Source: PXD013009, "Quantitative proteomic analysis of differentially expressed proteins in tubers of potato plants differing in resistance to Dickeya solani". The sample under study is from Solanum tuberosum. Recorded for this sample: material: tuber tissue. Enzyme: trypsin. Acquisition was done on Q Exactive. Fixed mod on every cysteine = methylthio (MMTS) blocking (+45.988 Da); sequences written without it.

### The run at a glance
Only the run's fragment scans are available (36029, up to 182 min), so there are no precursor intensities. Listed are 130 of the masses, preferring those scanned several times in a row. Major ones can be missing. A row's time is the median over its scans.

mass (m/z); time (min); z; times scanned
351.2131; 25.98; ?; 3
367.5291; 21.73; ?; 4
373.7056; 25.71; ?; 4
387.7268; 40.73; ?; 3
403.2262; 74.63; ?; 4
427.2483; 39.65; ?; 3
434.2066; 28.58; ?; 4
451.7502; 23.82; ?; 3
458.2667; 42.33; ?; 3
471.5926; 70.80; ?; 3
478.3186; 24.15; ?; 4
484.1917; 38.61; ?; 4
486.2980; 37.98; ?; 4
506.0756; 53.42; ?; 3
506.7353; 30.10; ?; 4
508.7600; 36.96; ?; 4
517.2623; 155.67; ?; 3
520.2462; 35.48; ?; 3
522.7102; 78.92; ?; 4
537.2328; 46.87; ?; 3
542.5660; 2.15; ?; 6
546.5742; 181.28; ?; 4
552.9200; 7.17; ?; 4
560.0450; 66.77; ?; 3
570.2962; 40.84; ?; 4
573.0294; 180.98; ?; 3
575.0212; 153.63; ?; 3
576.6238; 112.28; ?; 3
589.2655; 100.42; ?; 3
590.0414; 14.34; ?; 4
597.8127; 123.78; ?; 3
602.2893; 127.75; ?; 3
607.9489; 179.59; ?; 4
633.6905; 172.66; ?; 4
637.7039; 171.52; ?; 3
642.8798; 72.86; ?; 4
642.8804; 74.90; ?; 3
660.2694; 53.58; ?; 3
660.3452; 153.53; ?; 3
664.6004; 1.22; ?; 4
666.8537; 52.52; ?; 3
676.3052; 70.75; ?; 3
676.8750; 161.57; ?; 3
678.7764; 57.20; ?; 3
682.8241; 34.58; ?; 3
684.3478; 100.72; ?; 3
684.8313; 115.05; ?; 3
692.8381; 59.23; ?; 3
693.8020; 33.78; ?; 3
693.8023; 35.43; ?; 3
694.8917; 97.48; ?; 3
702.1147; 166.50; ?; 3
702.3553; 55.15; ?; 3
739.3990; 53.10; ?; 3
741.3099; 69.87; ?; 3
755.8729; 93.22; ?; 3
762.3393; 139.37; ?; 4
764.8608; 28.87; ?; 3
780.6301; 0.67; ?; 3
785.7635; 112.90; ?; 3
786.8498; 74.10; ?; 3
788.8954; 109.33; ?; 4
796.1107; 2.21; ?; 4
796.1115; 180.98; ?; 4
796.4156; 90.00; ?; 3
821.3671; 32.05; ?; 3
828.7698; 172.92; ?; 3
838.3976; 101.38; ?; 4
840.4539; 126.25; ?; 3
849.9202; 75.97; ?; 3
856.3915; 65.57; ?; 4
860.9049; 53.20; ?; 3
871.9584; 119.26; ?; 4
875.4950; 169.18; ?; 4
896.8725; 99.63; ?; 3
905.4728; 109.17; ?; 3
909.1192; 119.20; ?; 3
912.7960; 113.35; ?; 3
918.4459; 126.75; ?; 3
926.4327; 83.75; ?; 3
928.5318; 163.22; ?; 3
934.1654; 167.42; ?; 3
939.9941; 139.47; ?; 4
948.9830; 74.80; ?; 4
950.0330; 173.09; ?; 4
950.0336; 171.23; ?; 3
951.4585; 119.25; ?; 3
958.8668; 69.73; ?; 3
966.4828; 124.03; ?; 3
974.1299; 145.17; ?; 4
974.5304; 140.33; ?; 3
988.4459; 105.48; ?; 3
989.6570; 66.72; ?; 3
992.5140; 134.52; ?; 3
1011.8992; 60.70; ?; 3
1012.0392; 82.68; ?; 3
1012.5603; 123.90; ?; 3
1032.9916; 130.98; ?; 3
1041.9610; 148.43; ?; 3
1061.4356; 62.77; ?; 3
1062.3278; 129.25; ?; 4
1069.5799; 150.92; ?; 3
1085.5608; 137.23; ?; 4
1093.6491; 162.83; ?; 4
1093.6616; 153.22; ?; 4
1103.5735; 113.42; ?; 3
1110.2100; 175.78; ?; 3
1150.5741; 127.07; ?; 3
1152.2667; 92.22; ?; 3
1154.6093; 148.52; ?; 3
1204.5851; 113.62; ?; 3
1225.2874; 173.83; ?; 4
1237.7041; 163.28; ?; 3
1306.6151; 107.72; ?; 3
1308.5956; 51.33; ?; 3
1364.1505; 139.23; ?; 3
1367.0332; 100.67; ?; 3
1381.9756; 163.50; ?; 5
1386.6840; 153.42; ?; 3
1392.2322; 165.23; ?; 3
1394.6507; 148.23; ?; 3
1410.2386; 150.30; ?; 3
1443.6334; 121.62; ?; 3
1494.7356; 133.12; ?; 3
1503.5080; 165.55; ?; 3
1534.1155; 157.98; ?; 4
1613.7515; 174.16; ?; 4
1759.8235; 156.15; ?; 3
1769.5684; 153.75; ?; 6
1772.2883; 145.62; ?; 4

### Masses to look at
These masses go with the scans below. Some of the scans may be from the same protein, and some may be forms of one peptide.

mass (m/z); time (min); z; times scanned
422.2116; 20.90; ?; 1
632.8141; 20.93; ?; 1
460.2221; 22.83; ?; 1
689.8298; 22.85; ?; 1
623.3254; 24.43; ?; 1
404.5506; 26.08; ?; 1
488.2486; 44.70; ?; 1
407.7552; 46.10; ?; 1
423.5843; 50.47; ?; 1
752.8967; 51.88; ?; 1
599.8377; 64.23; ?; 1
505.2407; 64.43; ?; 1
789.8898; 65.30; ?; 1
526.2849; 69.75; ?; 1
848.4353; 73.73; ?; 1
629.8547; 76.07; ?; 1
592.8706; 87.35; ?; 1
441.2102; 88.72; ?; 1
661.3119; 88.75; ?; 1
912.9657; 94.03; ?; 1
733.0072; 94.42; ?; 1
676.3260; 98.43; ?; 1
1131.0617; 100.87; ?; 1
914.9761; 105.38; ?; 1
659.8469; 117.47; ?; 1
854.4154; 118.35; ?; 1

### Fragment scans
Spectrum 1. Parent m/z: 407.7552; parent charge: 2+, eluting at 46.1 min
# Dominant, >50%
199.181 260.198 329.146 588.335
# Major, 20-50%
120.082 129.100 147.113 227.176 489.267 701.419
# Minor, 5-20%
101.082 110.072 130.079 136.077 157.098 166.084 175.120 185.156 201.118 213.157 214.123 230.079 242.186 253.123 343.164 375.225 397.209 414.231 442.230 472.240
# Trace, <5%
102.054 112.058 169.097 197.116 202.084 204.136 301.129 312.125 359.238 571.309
Likeliest peptide: IIVNDLK
How sure: 99%
Ions assigned: y1 = 147.11, y2 = 260.20, y3 = 375.23, y4 = 489.27, y5 = 588.34, y6 = 701.42, b2 = 227.18, y2-H2O = 242.19, y4-NH3 = 472.24, y5-NH3 = 571.31, a2 = 199.18, ND-CO internal = 202.08, ND internal = 230.08, VND internal = 329.15, NDL internal = 343.16, IVND internal = 442.23

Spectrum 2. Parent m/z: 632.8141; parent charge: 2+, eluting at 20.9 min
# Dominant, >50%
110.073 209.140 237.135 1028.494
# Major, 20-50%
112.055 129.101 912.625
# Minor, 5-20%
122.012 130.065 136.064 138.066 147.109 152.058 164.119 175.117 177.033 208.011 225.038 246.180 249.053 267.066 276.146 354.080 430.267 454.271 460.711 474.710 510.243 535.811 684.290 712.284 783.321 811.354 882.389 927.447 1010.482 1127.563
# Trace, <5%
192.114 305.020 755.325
Likeliest peptide: HVTGGNMGGHAVK
How sure: 99%
Ions assigned: y2 = 246.18, y4 = 454.27, y10 = 927.45, y11 = 1028.49, y12 = 1127.56, b2 = 237.14, b9 = 811.35, b10 2+ = 474.71, y1-H2O = 129.10, y11-H2O = 1010.48, a2 = 209.14, immonium H = 110.07

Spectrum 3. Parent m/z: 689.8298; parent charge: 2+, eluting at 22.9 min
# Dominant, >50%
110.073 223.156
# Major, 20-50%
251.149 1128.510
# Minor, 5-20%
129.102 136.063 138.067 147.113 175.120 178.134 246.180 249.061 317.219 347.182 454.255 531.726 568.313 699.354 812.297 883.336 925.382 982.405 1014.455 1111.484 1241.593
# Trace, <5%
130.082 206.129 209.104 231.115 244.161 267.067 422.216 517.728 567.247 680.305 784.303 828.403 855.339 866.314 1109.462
Likeliest peptide: HINGEEMGGHAVK
How sure: 99%
Ions assigned: y1 = 147.11, y2 = 246.18, y3 = 317.22, y6 = 568.31, y7 = 699.35, y8 = 828.40, y10 = 1014.46, y11 = 1128.51, y12 = 1241.59, b2 = 251.15, b4 = 422.22, b6 = 680.31, b9 = 925.38, b10 2+ = 531.73, b11 2+ = 567.25, y1-H2O = 129.10, y11-NH3 = 1111.48, b3-H2O = 347.18, a2 = 223.16, HA internal = 209.10, immonium H = 110.07

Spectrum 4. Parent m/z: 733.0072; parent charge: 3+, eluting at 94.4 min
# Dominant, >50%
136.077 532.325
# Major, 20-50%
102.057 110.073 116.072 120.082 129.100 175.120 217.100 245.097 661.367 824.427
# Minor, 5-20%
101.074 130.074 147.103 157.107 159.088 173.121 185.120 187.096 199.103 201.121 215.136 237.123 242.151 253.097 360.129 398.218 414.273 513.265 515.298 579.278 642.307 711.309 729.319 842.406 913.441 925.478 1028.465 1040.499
Likeliest peptide: LFHDESLADEDTYEPFLR
How sure: 99%
Ions assigned: y1 = 175.12, y4 = 532.33, y5 = 661.37, y6 = 824.43, y7 = 925.48, y8 = 1040.50, b3 = 398.22, b6 = 729.32, b7 = 842.41, b8 = 913.44, b9 = 1028.47, y1-H2O = 157.11, y4-NH3 = 515.30, b6-H2O = 711.31, immonium E = 102.06, immonium H = 110.07, immonium F = 120.08, immonium Y = 136.08

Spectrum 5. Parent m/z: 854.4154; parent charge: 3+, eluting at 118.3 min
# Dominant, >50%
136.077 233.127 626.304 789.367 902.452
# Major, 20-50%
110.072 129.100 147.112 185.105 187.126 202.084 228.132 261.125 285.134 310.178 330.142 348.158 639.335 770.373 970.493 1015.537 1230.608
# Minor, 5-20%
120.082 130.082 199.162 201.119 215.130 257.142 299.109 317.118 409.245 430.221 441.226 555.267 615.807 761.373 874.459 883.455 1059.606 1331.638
Likeliest peptide: HFGVNAYLINSDPYSIMTEVYK
How sure: 99%
Ions assigned: y1 = 147.11, y2 = 310.18, y3 = 409.25, y5 = 639.34, y6 = 770.37, y7 = 883.46, y8 = 970.49, y10 = 1230.61, y10 2+ = 615.81, b2 = 285.13, b4 = 441.23, b5 = 555.27, b6 = 626.30, b7 = 789.37, b8 = 902.45, b9 = 1015.54, b12 = 1331.64, a2 = 257.14, a7 = 761.37, a8 = 874.46, NS internal = 202.08, PY-CO internal = 233.13, PY internal = 261.13, PYS internal = 348.16, immonium H = 110.07, immonium F = 120.08, immonium Y = 136.08

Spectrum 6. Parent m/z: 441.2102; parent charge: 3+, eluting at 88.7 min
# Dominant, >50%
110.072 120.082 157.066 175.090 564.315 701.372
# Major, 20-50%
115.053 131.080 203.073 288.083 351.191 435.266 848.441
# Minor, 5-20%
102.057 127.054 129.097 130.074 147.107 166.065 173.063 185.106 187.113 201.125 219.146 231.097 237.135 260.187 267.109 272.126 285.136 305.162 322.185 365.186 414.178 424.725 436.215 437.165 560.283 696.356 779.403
Likeliest peptide: SDGDVFHEIFR
How sure: 99%
Ions assigned: y2 = 322.19, y4 = 564.32, y5 = 701.37, y5 2+ = 351.19, y6 = 848.44, y6 2+ = 424.73, y9 2+ = 560.28, y2-NH3 = 305.16, HE internal = 267.11, GDV internal = 272.13, FH internal = 285.14, DGD internal = 288.08, FHE internal = 414.18, immonium E = 102.06, immonium H = 110.07, immonium F = 120.08

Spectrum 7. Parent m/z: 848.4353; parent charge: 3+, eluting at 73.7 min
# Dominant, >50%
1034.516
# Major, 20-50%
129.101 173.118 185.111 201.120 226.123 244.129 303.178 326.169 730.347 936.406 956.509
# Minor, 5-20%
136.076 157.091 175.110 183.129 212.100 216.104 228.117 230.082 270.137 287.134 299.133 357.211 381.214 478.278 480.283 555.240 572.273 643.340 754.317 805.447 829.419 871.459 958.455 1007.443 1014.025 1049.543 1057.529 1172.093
Likeliest peptide: ISSGTADGLTTGSPIKVEVPNTDQR
How sure: 90%
Ions assigned: y2 = 303.18, y6 = 730.35, y7 = 829.42, y8 = 958.46, y9 = 1057.53, y16 2+ = 871.46, y18 2+ = 956.51, y19 2+ = 1014.03, y20 2+ = 1049.54, y23 2+ = 1172.09, EVP internal = 326.17, KVE internal = 357.21

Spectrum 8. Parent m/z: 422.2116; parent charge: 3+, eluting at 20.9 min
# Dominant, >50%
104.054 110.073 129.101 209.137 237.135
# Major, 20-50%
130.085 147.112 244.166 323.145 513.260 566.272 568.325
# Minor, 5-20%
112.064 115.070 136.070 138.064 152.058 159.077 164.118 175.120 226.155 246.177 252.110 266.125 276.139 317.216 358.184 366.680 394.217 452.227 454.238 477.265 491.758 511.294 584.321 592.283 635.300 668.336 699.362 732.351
Likeliest peptide: HVTGGNMGGHAVK
How sure: 99%
Ions assigned: y1 = 147.11, y2 = 246.18, y3 = 317.22, y5 = 511.29, y6 = 568.33, y7 = 699.36, b2 = 237.14, b5 = 452.23, b6 = 566.27, y1-H2O = 129.10, y1-NH3 = 130.09, a2 = 209.14, TG internal = 159.08, GGH internal = 252.11, GHA internal = 266.13, GGHA internal = 323.15, immonium M = 104.05, immonium H = 110.07

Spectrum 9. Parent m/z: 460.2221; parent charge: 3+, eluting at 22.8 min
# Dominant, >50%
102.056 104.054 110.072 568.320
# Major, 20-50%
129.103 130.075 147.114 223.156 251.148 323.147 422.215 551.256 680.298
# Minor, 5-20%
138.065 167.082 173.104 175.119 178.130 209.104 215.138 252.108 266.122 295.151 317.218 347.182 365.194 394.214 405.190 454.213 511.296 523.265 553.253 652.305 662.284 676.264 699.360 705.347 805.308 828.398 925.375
Same neutral mass as scan 3, at another charge and at about the same time. Recurring here: scan 3's b4, b6, b9, y1, y3, y6, y7 and y8.
Likeliest peptide: HINGEEMGGHAVK
How sure: 99%
Ions assigned: y1 = 147.11, y3 = 317.22, y5 = 511.30, y6 = 568.32, y7 = 699.36, y8 = 828.40, b2 = 251.15, b3 = 365.19, b4 = 422.22, b5 = 551.26, b6 = 680.30, b9 = 925.38, y1-H2O = 129.10, b3-H2O = 347.18, b4-NH3 = 405.19, b6-H2O = 662.28, a2 = 223.16, a5 = 523.27, a6 = 652.31, prec-H2O 3+ = 454.21, HA internal = 209.10, GGH internal = 252.11, GHA internal = 266.12, GGHA internal = 323.15, immonium E = 102.06, immonium M = 104.05, immonium H = 110.07

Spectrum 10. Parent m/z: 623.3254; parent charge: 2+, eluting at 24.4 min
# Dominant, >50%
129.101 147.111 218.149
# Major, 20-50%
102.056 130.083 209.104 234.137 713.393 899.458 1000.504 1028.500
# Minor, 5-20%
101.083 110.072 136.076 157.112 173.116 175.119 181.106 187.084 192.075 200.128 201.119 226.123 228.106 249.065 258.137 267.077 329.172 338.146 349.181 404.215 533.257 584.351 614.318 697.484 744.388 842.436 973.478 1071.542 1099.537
Likeliest peptide: RQVSIEEGEAK
How sure: 99%
Ions assigned: y1 = 147.11, y2 = 218.15, y4 = 404.22, y5 = 533.26, b5 = 584.35, b6 = 713.39, b7 = 842.44, b8 = 899.46, b9 = 1028.50, b10 = 1099.54, y1-H2O = 129.10, a9 = 1000.50, a10 = 1071.54, prec-H2O 2+ = 614.32, immonium E = 102.06

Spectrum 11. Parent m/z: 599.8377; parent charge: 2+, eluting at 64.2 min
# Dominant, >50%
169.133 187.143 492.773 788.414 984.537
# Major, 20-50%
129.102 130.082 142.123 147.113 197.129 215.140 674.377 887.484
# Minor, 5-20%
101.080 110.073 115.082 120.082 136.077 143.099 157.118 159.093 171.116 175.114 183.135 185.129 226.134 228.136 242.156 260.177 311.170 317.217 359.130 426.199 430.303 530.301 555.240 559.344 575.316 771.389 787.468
Likeliest peptide: ITPVNDELGLK
How sure: 99%
Ions assigned: y1 = 147.11, y3 = 317.22, y4 = 430.30, y5 = 559.34, y6 = 674.38, y7 = 788.41, y8 = 887.48, y9 = 984.54, y9 2+ = 492.77, b2 = 215.14, y1-H2O = 129.10, y7-NH3 = 771.39, b2-H2O = 197.13, a2 = 187.14, PVN internal = 311.17, PVND internal = 426.20, PVNDE internal = 555.24

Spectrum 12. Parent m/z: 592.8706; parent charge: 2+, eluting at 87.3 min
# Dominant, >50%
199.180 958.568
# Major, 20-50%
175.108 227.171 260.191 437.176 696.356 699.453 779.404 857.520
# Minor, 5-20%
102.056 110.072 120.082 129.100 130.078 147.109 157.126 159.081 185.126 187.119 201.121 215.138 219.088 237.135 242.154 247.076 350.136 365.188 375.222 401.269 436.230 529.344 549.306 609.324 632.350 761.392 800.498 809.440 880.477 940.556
Likeliest peptide: LITGTGLQLLR
How sure: 99%
Ions assigned: y4 = 529.34, y6 = 699.45, y7 = 800.50, y8 = 857.52, y9 = 958.57, y9-H2O = 940.56, a2 = 199.18

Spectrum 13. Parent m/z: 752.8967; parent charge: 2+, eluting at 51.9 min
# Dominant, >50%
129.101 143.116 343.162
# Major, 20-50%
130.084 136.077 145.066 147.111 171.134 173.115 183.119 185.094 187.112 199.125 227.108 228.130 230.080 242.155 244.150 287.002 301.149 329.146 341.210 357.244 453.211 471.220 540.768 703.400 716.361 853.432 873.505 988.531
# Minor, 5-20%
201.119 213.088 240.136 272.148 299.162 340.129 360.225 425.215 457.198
Likeliest peptide: ISSGTADGLTTGSPIK
How sure: 90%
Ions assigned: y1 = 147.11, y3 = 357.24, y7 = 703.40, y9 = 873.51, y10 = 988.53, y1-H2O = 129.10, y1-NH3 = 130.08

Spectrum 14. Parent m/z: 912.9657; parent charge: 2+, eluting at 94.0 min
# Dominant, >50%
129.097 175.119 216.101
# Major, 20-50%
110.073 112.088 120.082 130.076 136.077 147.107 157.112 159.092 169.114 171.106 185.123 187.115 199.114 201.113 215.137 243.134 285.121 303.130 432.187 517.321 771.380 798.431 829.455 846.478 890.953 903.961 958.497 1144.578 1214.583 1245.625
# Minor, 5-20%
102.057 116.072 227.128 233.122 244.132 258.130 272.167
Likeliest peptide: TNSFLTWESLESVRR
How sure: 90%
Ions assigned: y1 = 175.12, y4 = 517.32, y7 = 846.48, b2 = 216.10, b3 = 303.13, y7-NH3 = 829.46, y8-NH3 = 958.50, y9-NH3 = 1144.58, y10-NH3 = 1245.63, b3-H2O = 285.12, b4-H2O = 432.19, prec-H2O 2+ = 903.96, LE internal = 243.13, immonium E = 102.06, immonium R-NH3 = 112.09, immonium F = 120.08, immonium W = 159.09

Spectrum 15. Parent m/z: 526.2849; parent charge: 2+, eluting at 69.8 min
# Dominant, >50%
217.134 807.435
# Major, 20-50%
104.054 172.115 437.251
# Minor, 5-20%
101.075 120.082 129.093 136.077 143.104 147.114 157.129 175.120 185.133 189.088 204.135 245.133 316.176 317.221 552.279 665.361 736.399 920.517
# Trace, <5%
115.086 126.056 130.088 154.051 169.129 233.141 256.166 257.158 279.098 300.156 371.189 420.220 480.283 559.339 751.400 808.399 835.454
Likeliest peptide: MIAAIDYVR
How sure: 99%
Ions assigned: y1 = 175.12, y3 = 437.25, y4 = 552.28, y5 = 665.36, y6 = 736.40, y7 = 807.44, y8 = 920.52, b2 = 245.13, y2-NH3 = 257.16, y3-NH3 = 420.22, a2 = 217.13, IAA internal = 256.17, DY internal = 279.10, AID internal = 300.16, immonium M = 104.05, immonium Y = 136.08

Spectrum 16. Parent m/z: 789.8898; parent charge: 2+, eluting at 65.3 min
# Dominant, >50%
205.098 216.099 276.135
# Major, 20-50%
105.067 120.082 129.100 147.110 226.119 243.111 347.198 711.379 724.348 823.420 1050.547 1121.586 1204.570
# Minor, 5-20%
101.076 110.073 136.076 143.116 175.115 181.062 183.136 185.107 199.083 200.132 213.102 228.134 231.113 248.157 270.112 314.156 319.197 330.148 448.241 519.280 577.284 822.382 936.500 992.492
Likeliest peptide: SQNQANIVFEEATK
How sure: 99%
Ions assigned: y1 = 147.11, y2 = 248.16, y3 = 319.20, y4 = 448.24, y5 = 577.28, y6 = 724.35, y7 = 823.42, y8 = 936.50, y9 = 1050.55, y10 = 1121.59, b2 = 216.10, immonium F = 120.08

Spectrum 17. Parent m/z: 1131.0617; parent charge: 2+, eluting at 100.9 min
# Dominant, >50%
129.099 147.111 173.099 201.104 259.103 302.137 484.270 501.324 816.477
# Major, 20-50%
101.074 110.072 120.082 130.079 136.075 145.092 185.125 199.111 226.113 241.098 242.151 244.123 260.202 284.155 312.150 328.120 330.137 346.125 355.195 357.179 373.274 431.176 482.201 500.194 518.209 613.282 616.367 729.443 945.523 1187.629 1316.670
Likeliest peptide: TAEESLSNLENQESLDQLIK
How sure: 99%
Ions assigned: y1 = 147.11, y2 = 260.20, y3 = 373.27, y5 = 616.37, y6 = 729.44, y7 = 816.48, y8 = 945.52, y10 = 1187.63, y11 = 1316.67, b3 = 302.14, b4 = 431.18, b5 = 518.21, b5-H2O = 500.19, b6-H2O = 613.28, EES internal = 346.13, NLE internal = 357.18

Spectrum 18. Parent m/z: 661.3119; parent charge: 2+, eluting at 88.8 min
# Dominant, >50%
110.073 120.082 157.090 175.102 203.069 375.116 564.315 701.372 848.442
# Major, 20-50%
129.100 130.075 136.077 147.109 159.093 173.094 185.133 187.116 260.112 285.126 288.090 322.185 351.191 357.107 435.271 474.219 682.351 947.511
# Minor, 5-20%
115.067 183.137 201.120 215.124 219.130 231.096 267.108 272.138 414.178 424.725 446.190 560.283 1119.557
Same neutral mass as scan 6, at another charge and at about the same time. Recurring here: scan 6's y2, y4, y5, y5 2+, y6, y6 2+ and y9 2+.
Likeliest peptide: SDGDVFHEIFR
How sure: 99%
Ions assigned: y2 = 322.19, y3 = 435.27, y4 = 564.32, y5 = 701.37, y5 2+ = 351.19, y6 = 848.44, y6 2+ = 424.73, y7 = 947.51, y9 = 1119.56, y9 2+ = 560.28, b2 = 203.07, b4 = 375.12, b4-H2O = 357.11, HE internal = 267.11, FHE internal = 414.18, immonium H = 110.07, immonium F = 120.08

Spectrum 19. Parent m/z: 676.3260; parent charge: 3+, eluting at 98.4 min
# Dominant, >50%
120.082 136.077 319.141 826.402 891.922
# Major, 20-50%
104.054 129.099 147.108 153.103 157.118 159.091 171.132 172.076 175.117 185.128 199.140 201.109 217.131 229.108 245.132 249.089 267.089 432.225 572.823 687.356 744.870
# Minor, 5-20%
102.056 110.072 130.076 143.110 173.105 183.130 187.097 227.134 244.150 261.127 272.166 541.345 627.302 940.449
Likeliest peptide: FPMYDNDFGWGRPVAVR
How sure: 99%
Ions assigned: y1 = 175.12, y5 = 541.35, y10 2+ = 572.82, y12 2+ = 687.36, y13 2+ = 744.87, y14 2+ = 826.40, y15 2+ = 891.92, y16 2+ = 940.45, y16 3+ = 627.30, a2 = 217.13, immonium M = 104.05, immonium F = 120.08, immonium Y = 136.08, immonium W = 159.09

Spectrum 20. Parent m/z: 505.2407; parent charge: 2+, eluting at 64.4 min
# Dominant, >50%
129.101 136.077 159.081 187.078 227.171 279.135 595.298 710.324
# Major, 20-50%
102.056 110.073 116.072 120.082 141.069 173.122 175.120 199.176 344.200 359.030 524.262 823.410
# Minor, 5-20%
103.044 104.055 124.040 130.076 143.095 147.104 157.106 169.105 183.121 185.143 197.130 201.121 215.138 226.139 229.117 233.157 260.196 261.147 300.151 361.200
Likeliest peptide: GEIDAYWR
How sure: 98%
Ions assigned: y1 = 175.12, y2 = 361.20, y3 = 524.26, y4 = 595.30, y5 = 710.32, y6 = 823.41, immonium E = 102.06, immonium Y = 136.08

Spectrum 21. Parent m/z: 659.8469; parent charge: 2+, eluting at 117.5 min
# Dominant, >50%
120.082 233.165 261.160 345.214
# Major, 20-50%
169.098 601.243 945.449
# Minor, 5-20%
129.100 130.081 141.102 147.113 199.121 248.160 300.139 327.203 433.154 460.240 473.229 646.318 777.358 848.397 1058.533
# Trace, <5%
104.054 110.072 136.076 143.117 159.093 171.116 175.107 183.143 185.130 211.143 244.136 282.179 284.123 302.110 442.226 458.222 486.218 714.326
Likeliest peptide: FLLPAMWDPTK
How sure: 99%
Ions assigned: y1 = 147.11, y2 = 248.16, y3 = 345.21, y4 = 460.24, y5 = 646.32, y6 = 777.36, y7 = 848.40, y8 = 945.45, y8 2+ = 473.23, y9 = 1058.53, b2 = 261.16, y3-H2O = 327.20, y4-H2O = 442.23, a2 = 233.17, PA-CO internal = 141.10, PA internal = 169.10, LP internal = 211.14, LPA internal = 282.18, PAM internal = 300.14, MWD internal = 433.15, PAMW internal = 486.22, PAMWD internal = 601.24, immonium M = 104.05, immonium F = 120.08, immonium W = 159.09

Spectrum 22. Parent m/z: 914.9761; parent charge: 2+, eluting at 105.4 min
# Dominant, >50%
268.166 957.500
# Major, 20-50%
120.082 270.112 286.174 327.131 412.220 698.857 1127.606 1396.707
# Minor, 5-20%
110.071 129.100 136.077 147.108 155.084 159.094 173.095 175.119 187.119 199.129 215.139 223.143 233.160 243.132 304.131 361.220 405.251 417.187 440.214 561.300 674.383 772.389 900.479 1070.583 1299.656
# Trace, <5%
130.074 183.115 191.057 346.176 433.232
Likeliest peptide: ATLFPGDGIGPEIAESVR
How sure: 99%
Ions assigned: y1 = 175.12, y3 = 361.22, y5 = 561.30, y6 = 674.38, y8 = 900.48, y9 = 957.50, y10 = 1070.58, y11 = 1127.61, y13 = 1299.66, y14 = 1396.71, y14 2+ = 698.86, y15 2+ = 772.39, b3 = 286.17, b2-H2O = 155.08, b3-H2O = 268.17, TL internal = 215.14, EI internal = 243.13, PGDG internal = 327.13, PGDGI internal = 440.21, immonium F = 120.08

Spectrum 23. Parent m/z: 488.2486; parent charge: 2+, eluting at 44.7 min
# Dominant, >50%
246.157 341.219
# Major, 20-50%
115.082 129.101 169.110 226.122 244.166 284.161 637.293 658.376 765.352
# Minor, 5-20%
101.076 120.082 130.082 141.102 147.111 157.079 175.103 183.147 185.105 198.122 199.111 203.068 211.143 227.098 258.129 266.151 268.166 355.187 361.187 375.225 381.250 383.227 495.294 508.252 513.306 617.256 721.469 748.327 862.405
Likeliest peptide: LPQEFDAR
How sure: 99%
Ions assigned: y2 = 246.16, y3 = 361.19, y4 = 508.25, y5 = 637.29, y6 = 765.35, y7 = 862.41, b2 = 211.14, y6-NH3 = 748.33, a2 = 183.15, PQEFD internal = 617.26, immonium F = 120.08

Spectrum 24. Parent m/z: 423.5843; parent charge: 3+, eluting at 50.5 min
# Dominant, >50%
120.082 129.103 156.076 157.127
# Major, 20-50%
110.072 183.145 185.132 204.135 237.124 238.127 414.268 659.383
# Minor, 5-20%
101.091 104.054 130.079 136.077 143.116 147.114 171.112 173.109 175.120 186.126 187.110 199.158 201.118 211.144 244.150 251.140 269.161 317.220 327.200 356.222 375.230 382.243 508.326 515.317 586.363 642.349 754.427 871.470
Likeliest peptide: VGLKGPMATPIGK
How sure: 99%
Ions assigned: y1 = 147.11, y2 = 204.14, y3 = 317.22, y4 = 414.27, y5 = 515.32, y6 = 586.36, y9 = 871.47, b8 = 754.43, y2-NH3 = 187.11, a2 = 129.10, immonium M = 104.05

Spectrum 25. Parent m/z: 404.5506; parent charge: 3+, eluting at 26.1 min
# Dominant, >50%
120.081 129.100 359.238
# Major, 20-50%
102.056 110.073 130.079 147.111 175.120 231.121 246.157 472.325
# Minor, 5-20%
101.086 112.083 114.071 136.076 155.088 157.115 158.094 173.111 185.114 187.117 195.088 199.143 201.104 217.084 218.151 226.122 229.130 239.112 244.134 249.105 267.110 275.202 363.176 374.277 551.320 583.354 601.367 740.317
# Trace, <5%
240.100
Likeliest peptide: DKHETELIAR
How sure: 99%
Ions assigned: y1 = 175.12, y2 = 246.16, y3 = 359.24, y4 = 472.33, y5 = 601.37, b2 = 244.13, b6 = 740.32, y1-NH3 = 158.09, y2-NH3 = 229.13, y5-H2O = 583.35, b2-H2O = 226.12, b3-H2O = 363.18, HE-CO internal = 239.11, HE internal = 267.11, immonium E = 102.06, immonium H = 110.07

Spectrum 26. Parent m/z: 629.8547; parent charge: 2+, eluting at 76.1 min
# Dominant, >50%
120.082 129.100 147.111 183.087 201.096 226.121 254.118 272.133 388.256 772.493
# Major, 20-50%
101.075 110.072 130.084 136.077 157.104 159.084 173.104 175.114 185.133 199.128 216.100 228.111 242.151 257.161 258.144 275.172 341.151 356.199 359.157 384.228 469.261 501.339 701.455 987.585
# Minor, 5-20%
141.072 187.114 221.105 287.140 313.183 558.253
Likeliest peptide: (+42.01)-ASASQASLLLQK
How sure: 99%
Ions assigned: y1 = 147.11, y2 = 275.17, y3 = 388.26, y4 = 501.34, y6 = 701.46, y7 = 772.49, y9 = 987.59, b4 = 359.16, b6 = 558.25, y1-NH3 = 130.08, y2-H2O = 257.16, y2-NH3 = 258.14

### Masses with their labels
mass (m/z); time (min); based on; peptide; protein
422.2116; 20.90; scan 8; HVTGGNMGGHAVK; a variant or close relative of Peptidase C1A papain C-terminal domain-containing protein (A0ABQ7VTT6)
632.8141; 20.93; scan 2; HVTGGNMGGHAVK; a variant or close relative of Peptidase C1A papain C-terminal domain-containing protein (A0ABQ7VTT6)
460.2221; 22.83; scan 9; HINGEEMGGHAVK; Peptidase C1A papain C-terminal domain-containing protein (A0ABQ7VTT6)
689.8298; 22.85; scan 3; HINGEEMGGHAVK; Peptidase C1A papain C-terminal domain-containing protein (A0ABQ7VTT6)
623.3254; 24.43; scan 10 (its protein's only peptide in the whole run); RQVSIEEGEAK; Ras-related protein RABH1b (A0ABQ7WP53) (rests on one peptide)
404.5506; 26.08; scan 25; DKHETELIAR; Chorismate synthase (A0ABQ7V6S4)
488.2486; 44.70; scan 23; LPQEFDAR; Peptidase C1A papain C-terminal domain-containing protein (A0ABQ7VTT6)
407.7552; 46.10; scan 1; IIVNDLK; V-type proton ATPase subunit H (A0ABQ7UCI1)
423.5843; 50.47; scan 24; VGLKGPMATPIGK; 3-isopropylmalate dehydrogenase, chloroplastic (P29696)
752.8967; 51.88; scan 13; ISSGTADGLTTGSPIK; Chorismate synthase (A0ABQ7V6S4)
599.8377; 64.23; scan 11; ITPVNDELGLK; AER (M1BTC9)
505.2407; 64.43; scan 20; GEIDAYWR; Mads box protein (A0ABQ7V8E6)
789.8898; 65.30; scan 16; SQNQANIVFEEATK; Mads box protein (A0ABQ7V8E6)
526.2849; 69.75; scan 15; MIAAIDYVR; Chorismate synthase (A0ABQ7V6S4)
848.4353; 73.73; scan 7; ISSGTADGLTTGSPIKVEVPNTDQR; Chorismate synthase (A0ABQ7V6S4)
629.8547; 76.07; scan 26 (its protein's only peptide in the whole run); (+42.01)-ASASQASLLLQK; UBC core domain-containing protein (A0ABQ7UXF3) (rests on one peptide)
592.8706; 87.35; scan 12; LITGTGLQLLR; V-type proton ATPase subunit H (A0ABQ7UCI1)
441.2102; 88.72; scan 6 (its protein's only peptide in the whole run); SDGDVFHEIFR; Bet v I allergen family protein (M1ACY1) (rests on one peptide)
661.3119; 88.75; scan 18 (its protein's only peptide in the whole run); SDGDVFHEIFR; Bet v I allergen family protein (M1ACY1) (rests on one peptide)
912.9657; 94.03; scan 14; TNSFLTWESLESVRR; 3-isopropylmalate dehydrogenase, chloroplastic (P29696)
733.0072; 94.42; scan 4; LFHDESLADEDTYEPFLR; V-type proton ATPase subunit H (A0ABQ7UCI1)
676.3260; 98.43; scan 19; FPMYDNDFGWGRPVAVR; AER (M1BTC9)
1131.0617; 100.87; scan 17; TAEESLSNLENQESLDQLIK; Mads box protein (A0ABQ7V8E6)
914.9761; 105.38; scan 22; ATLFPGDGIGPEIAESVR; 3-isopropylmalate dehydrogenase, chloroplastic (P29696)
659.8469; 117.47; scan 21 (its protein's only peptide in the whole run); FLLPAMWDPTK; Erg-1 (M1AXZ2) (rests on one peptide)
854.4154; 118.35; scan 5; HFGVNAYLINSDPYSIMTEVYK; Peptidase C1A papain C-terminal domain-containing protein (A0ABQ7VTT6)

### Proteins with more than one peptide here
- Scans 1, 4 and 12: 3 peptides of V-type proton ATPase subunit H (KY290_032557, A0ABQ7UCI1). These scans cover residues 28-38, 96-113 and 409-415 of its 454 residues.
- Scans 2, 3, 5, 8, 9 and 23: 4 peptides of Peptidase C1A papain C-terminal domain-containing protein (KY290_015923, A0ABQ7VTT6) or of its close relatives.
- Scans 7, 13, 15 and 25: 4 peptides of Chorismate synthase (KY290_023239, A0ABQ7V6S4). These scans cover residues 114-138, 243-251 and 367-376 of its 480 residues.
- Scans 11 and 19: 2 peptides of AER (LOC102605267, M1BTC9). These scans cover residues 255-265 and 396-412 of its 460 residues.
- Scans 14, 22 and 24: 3 peptides of 3-isopropylmalate dehydrogenase, chloroplastic (P29696). These scans cover residues 39-56, 81-95 and 98-110 of its 357 residues.
- Scans 16, 17 and 20: 3 peptides of Mads box protein (KY290_022773, A0ABQ7V8E6). These scans cover residues 29-36 and 56-89 of its 141 residues.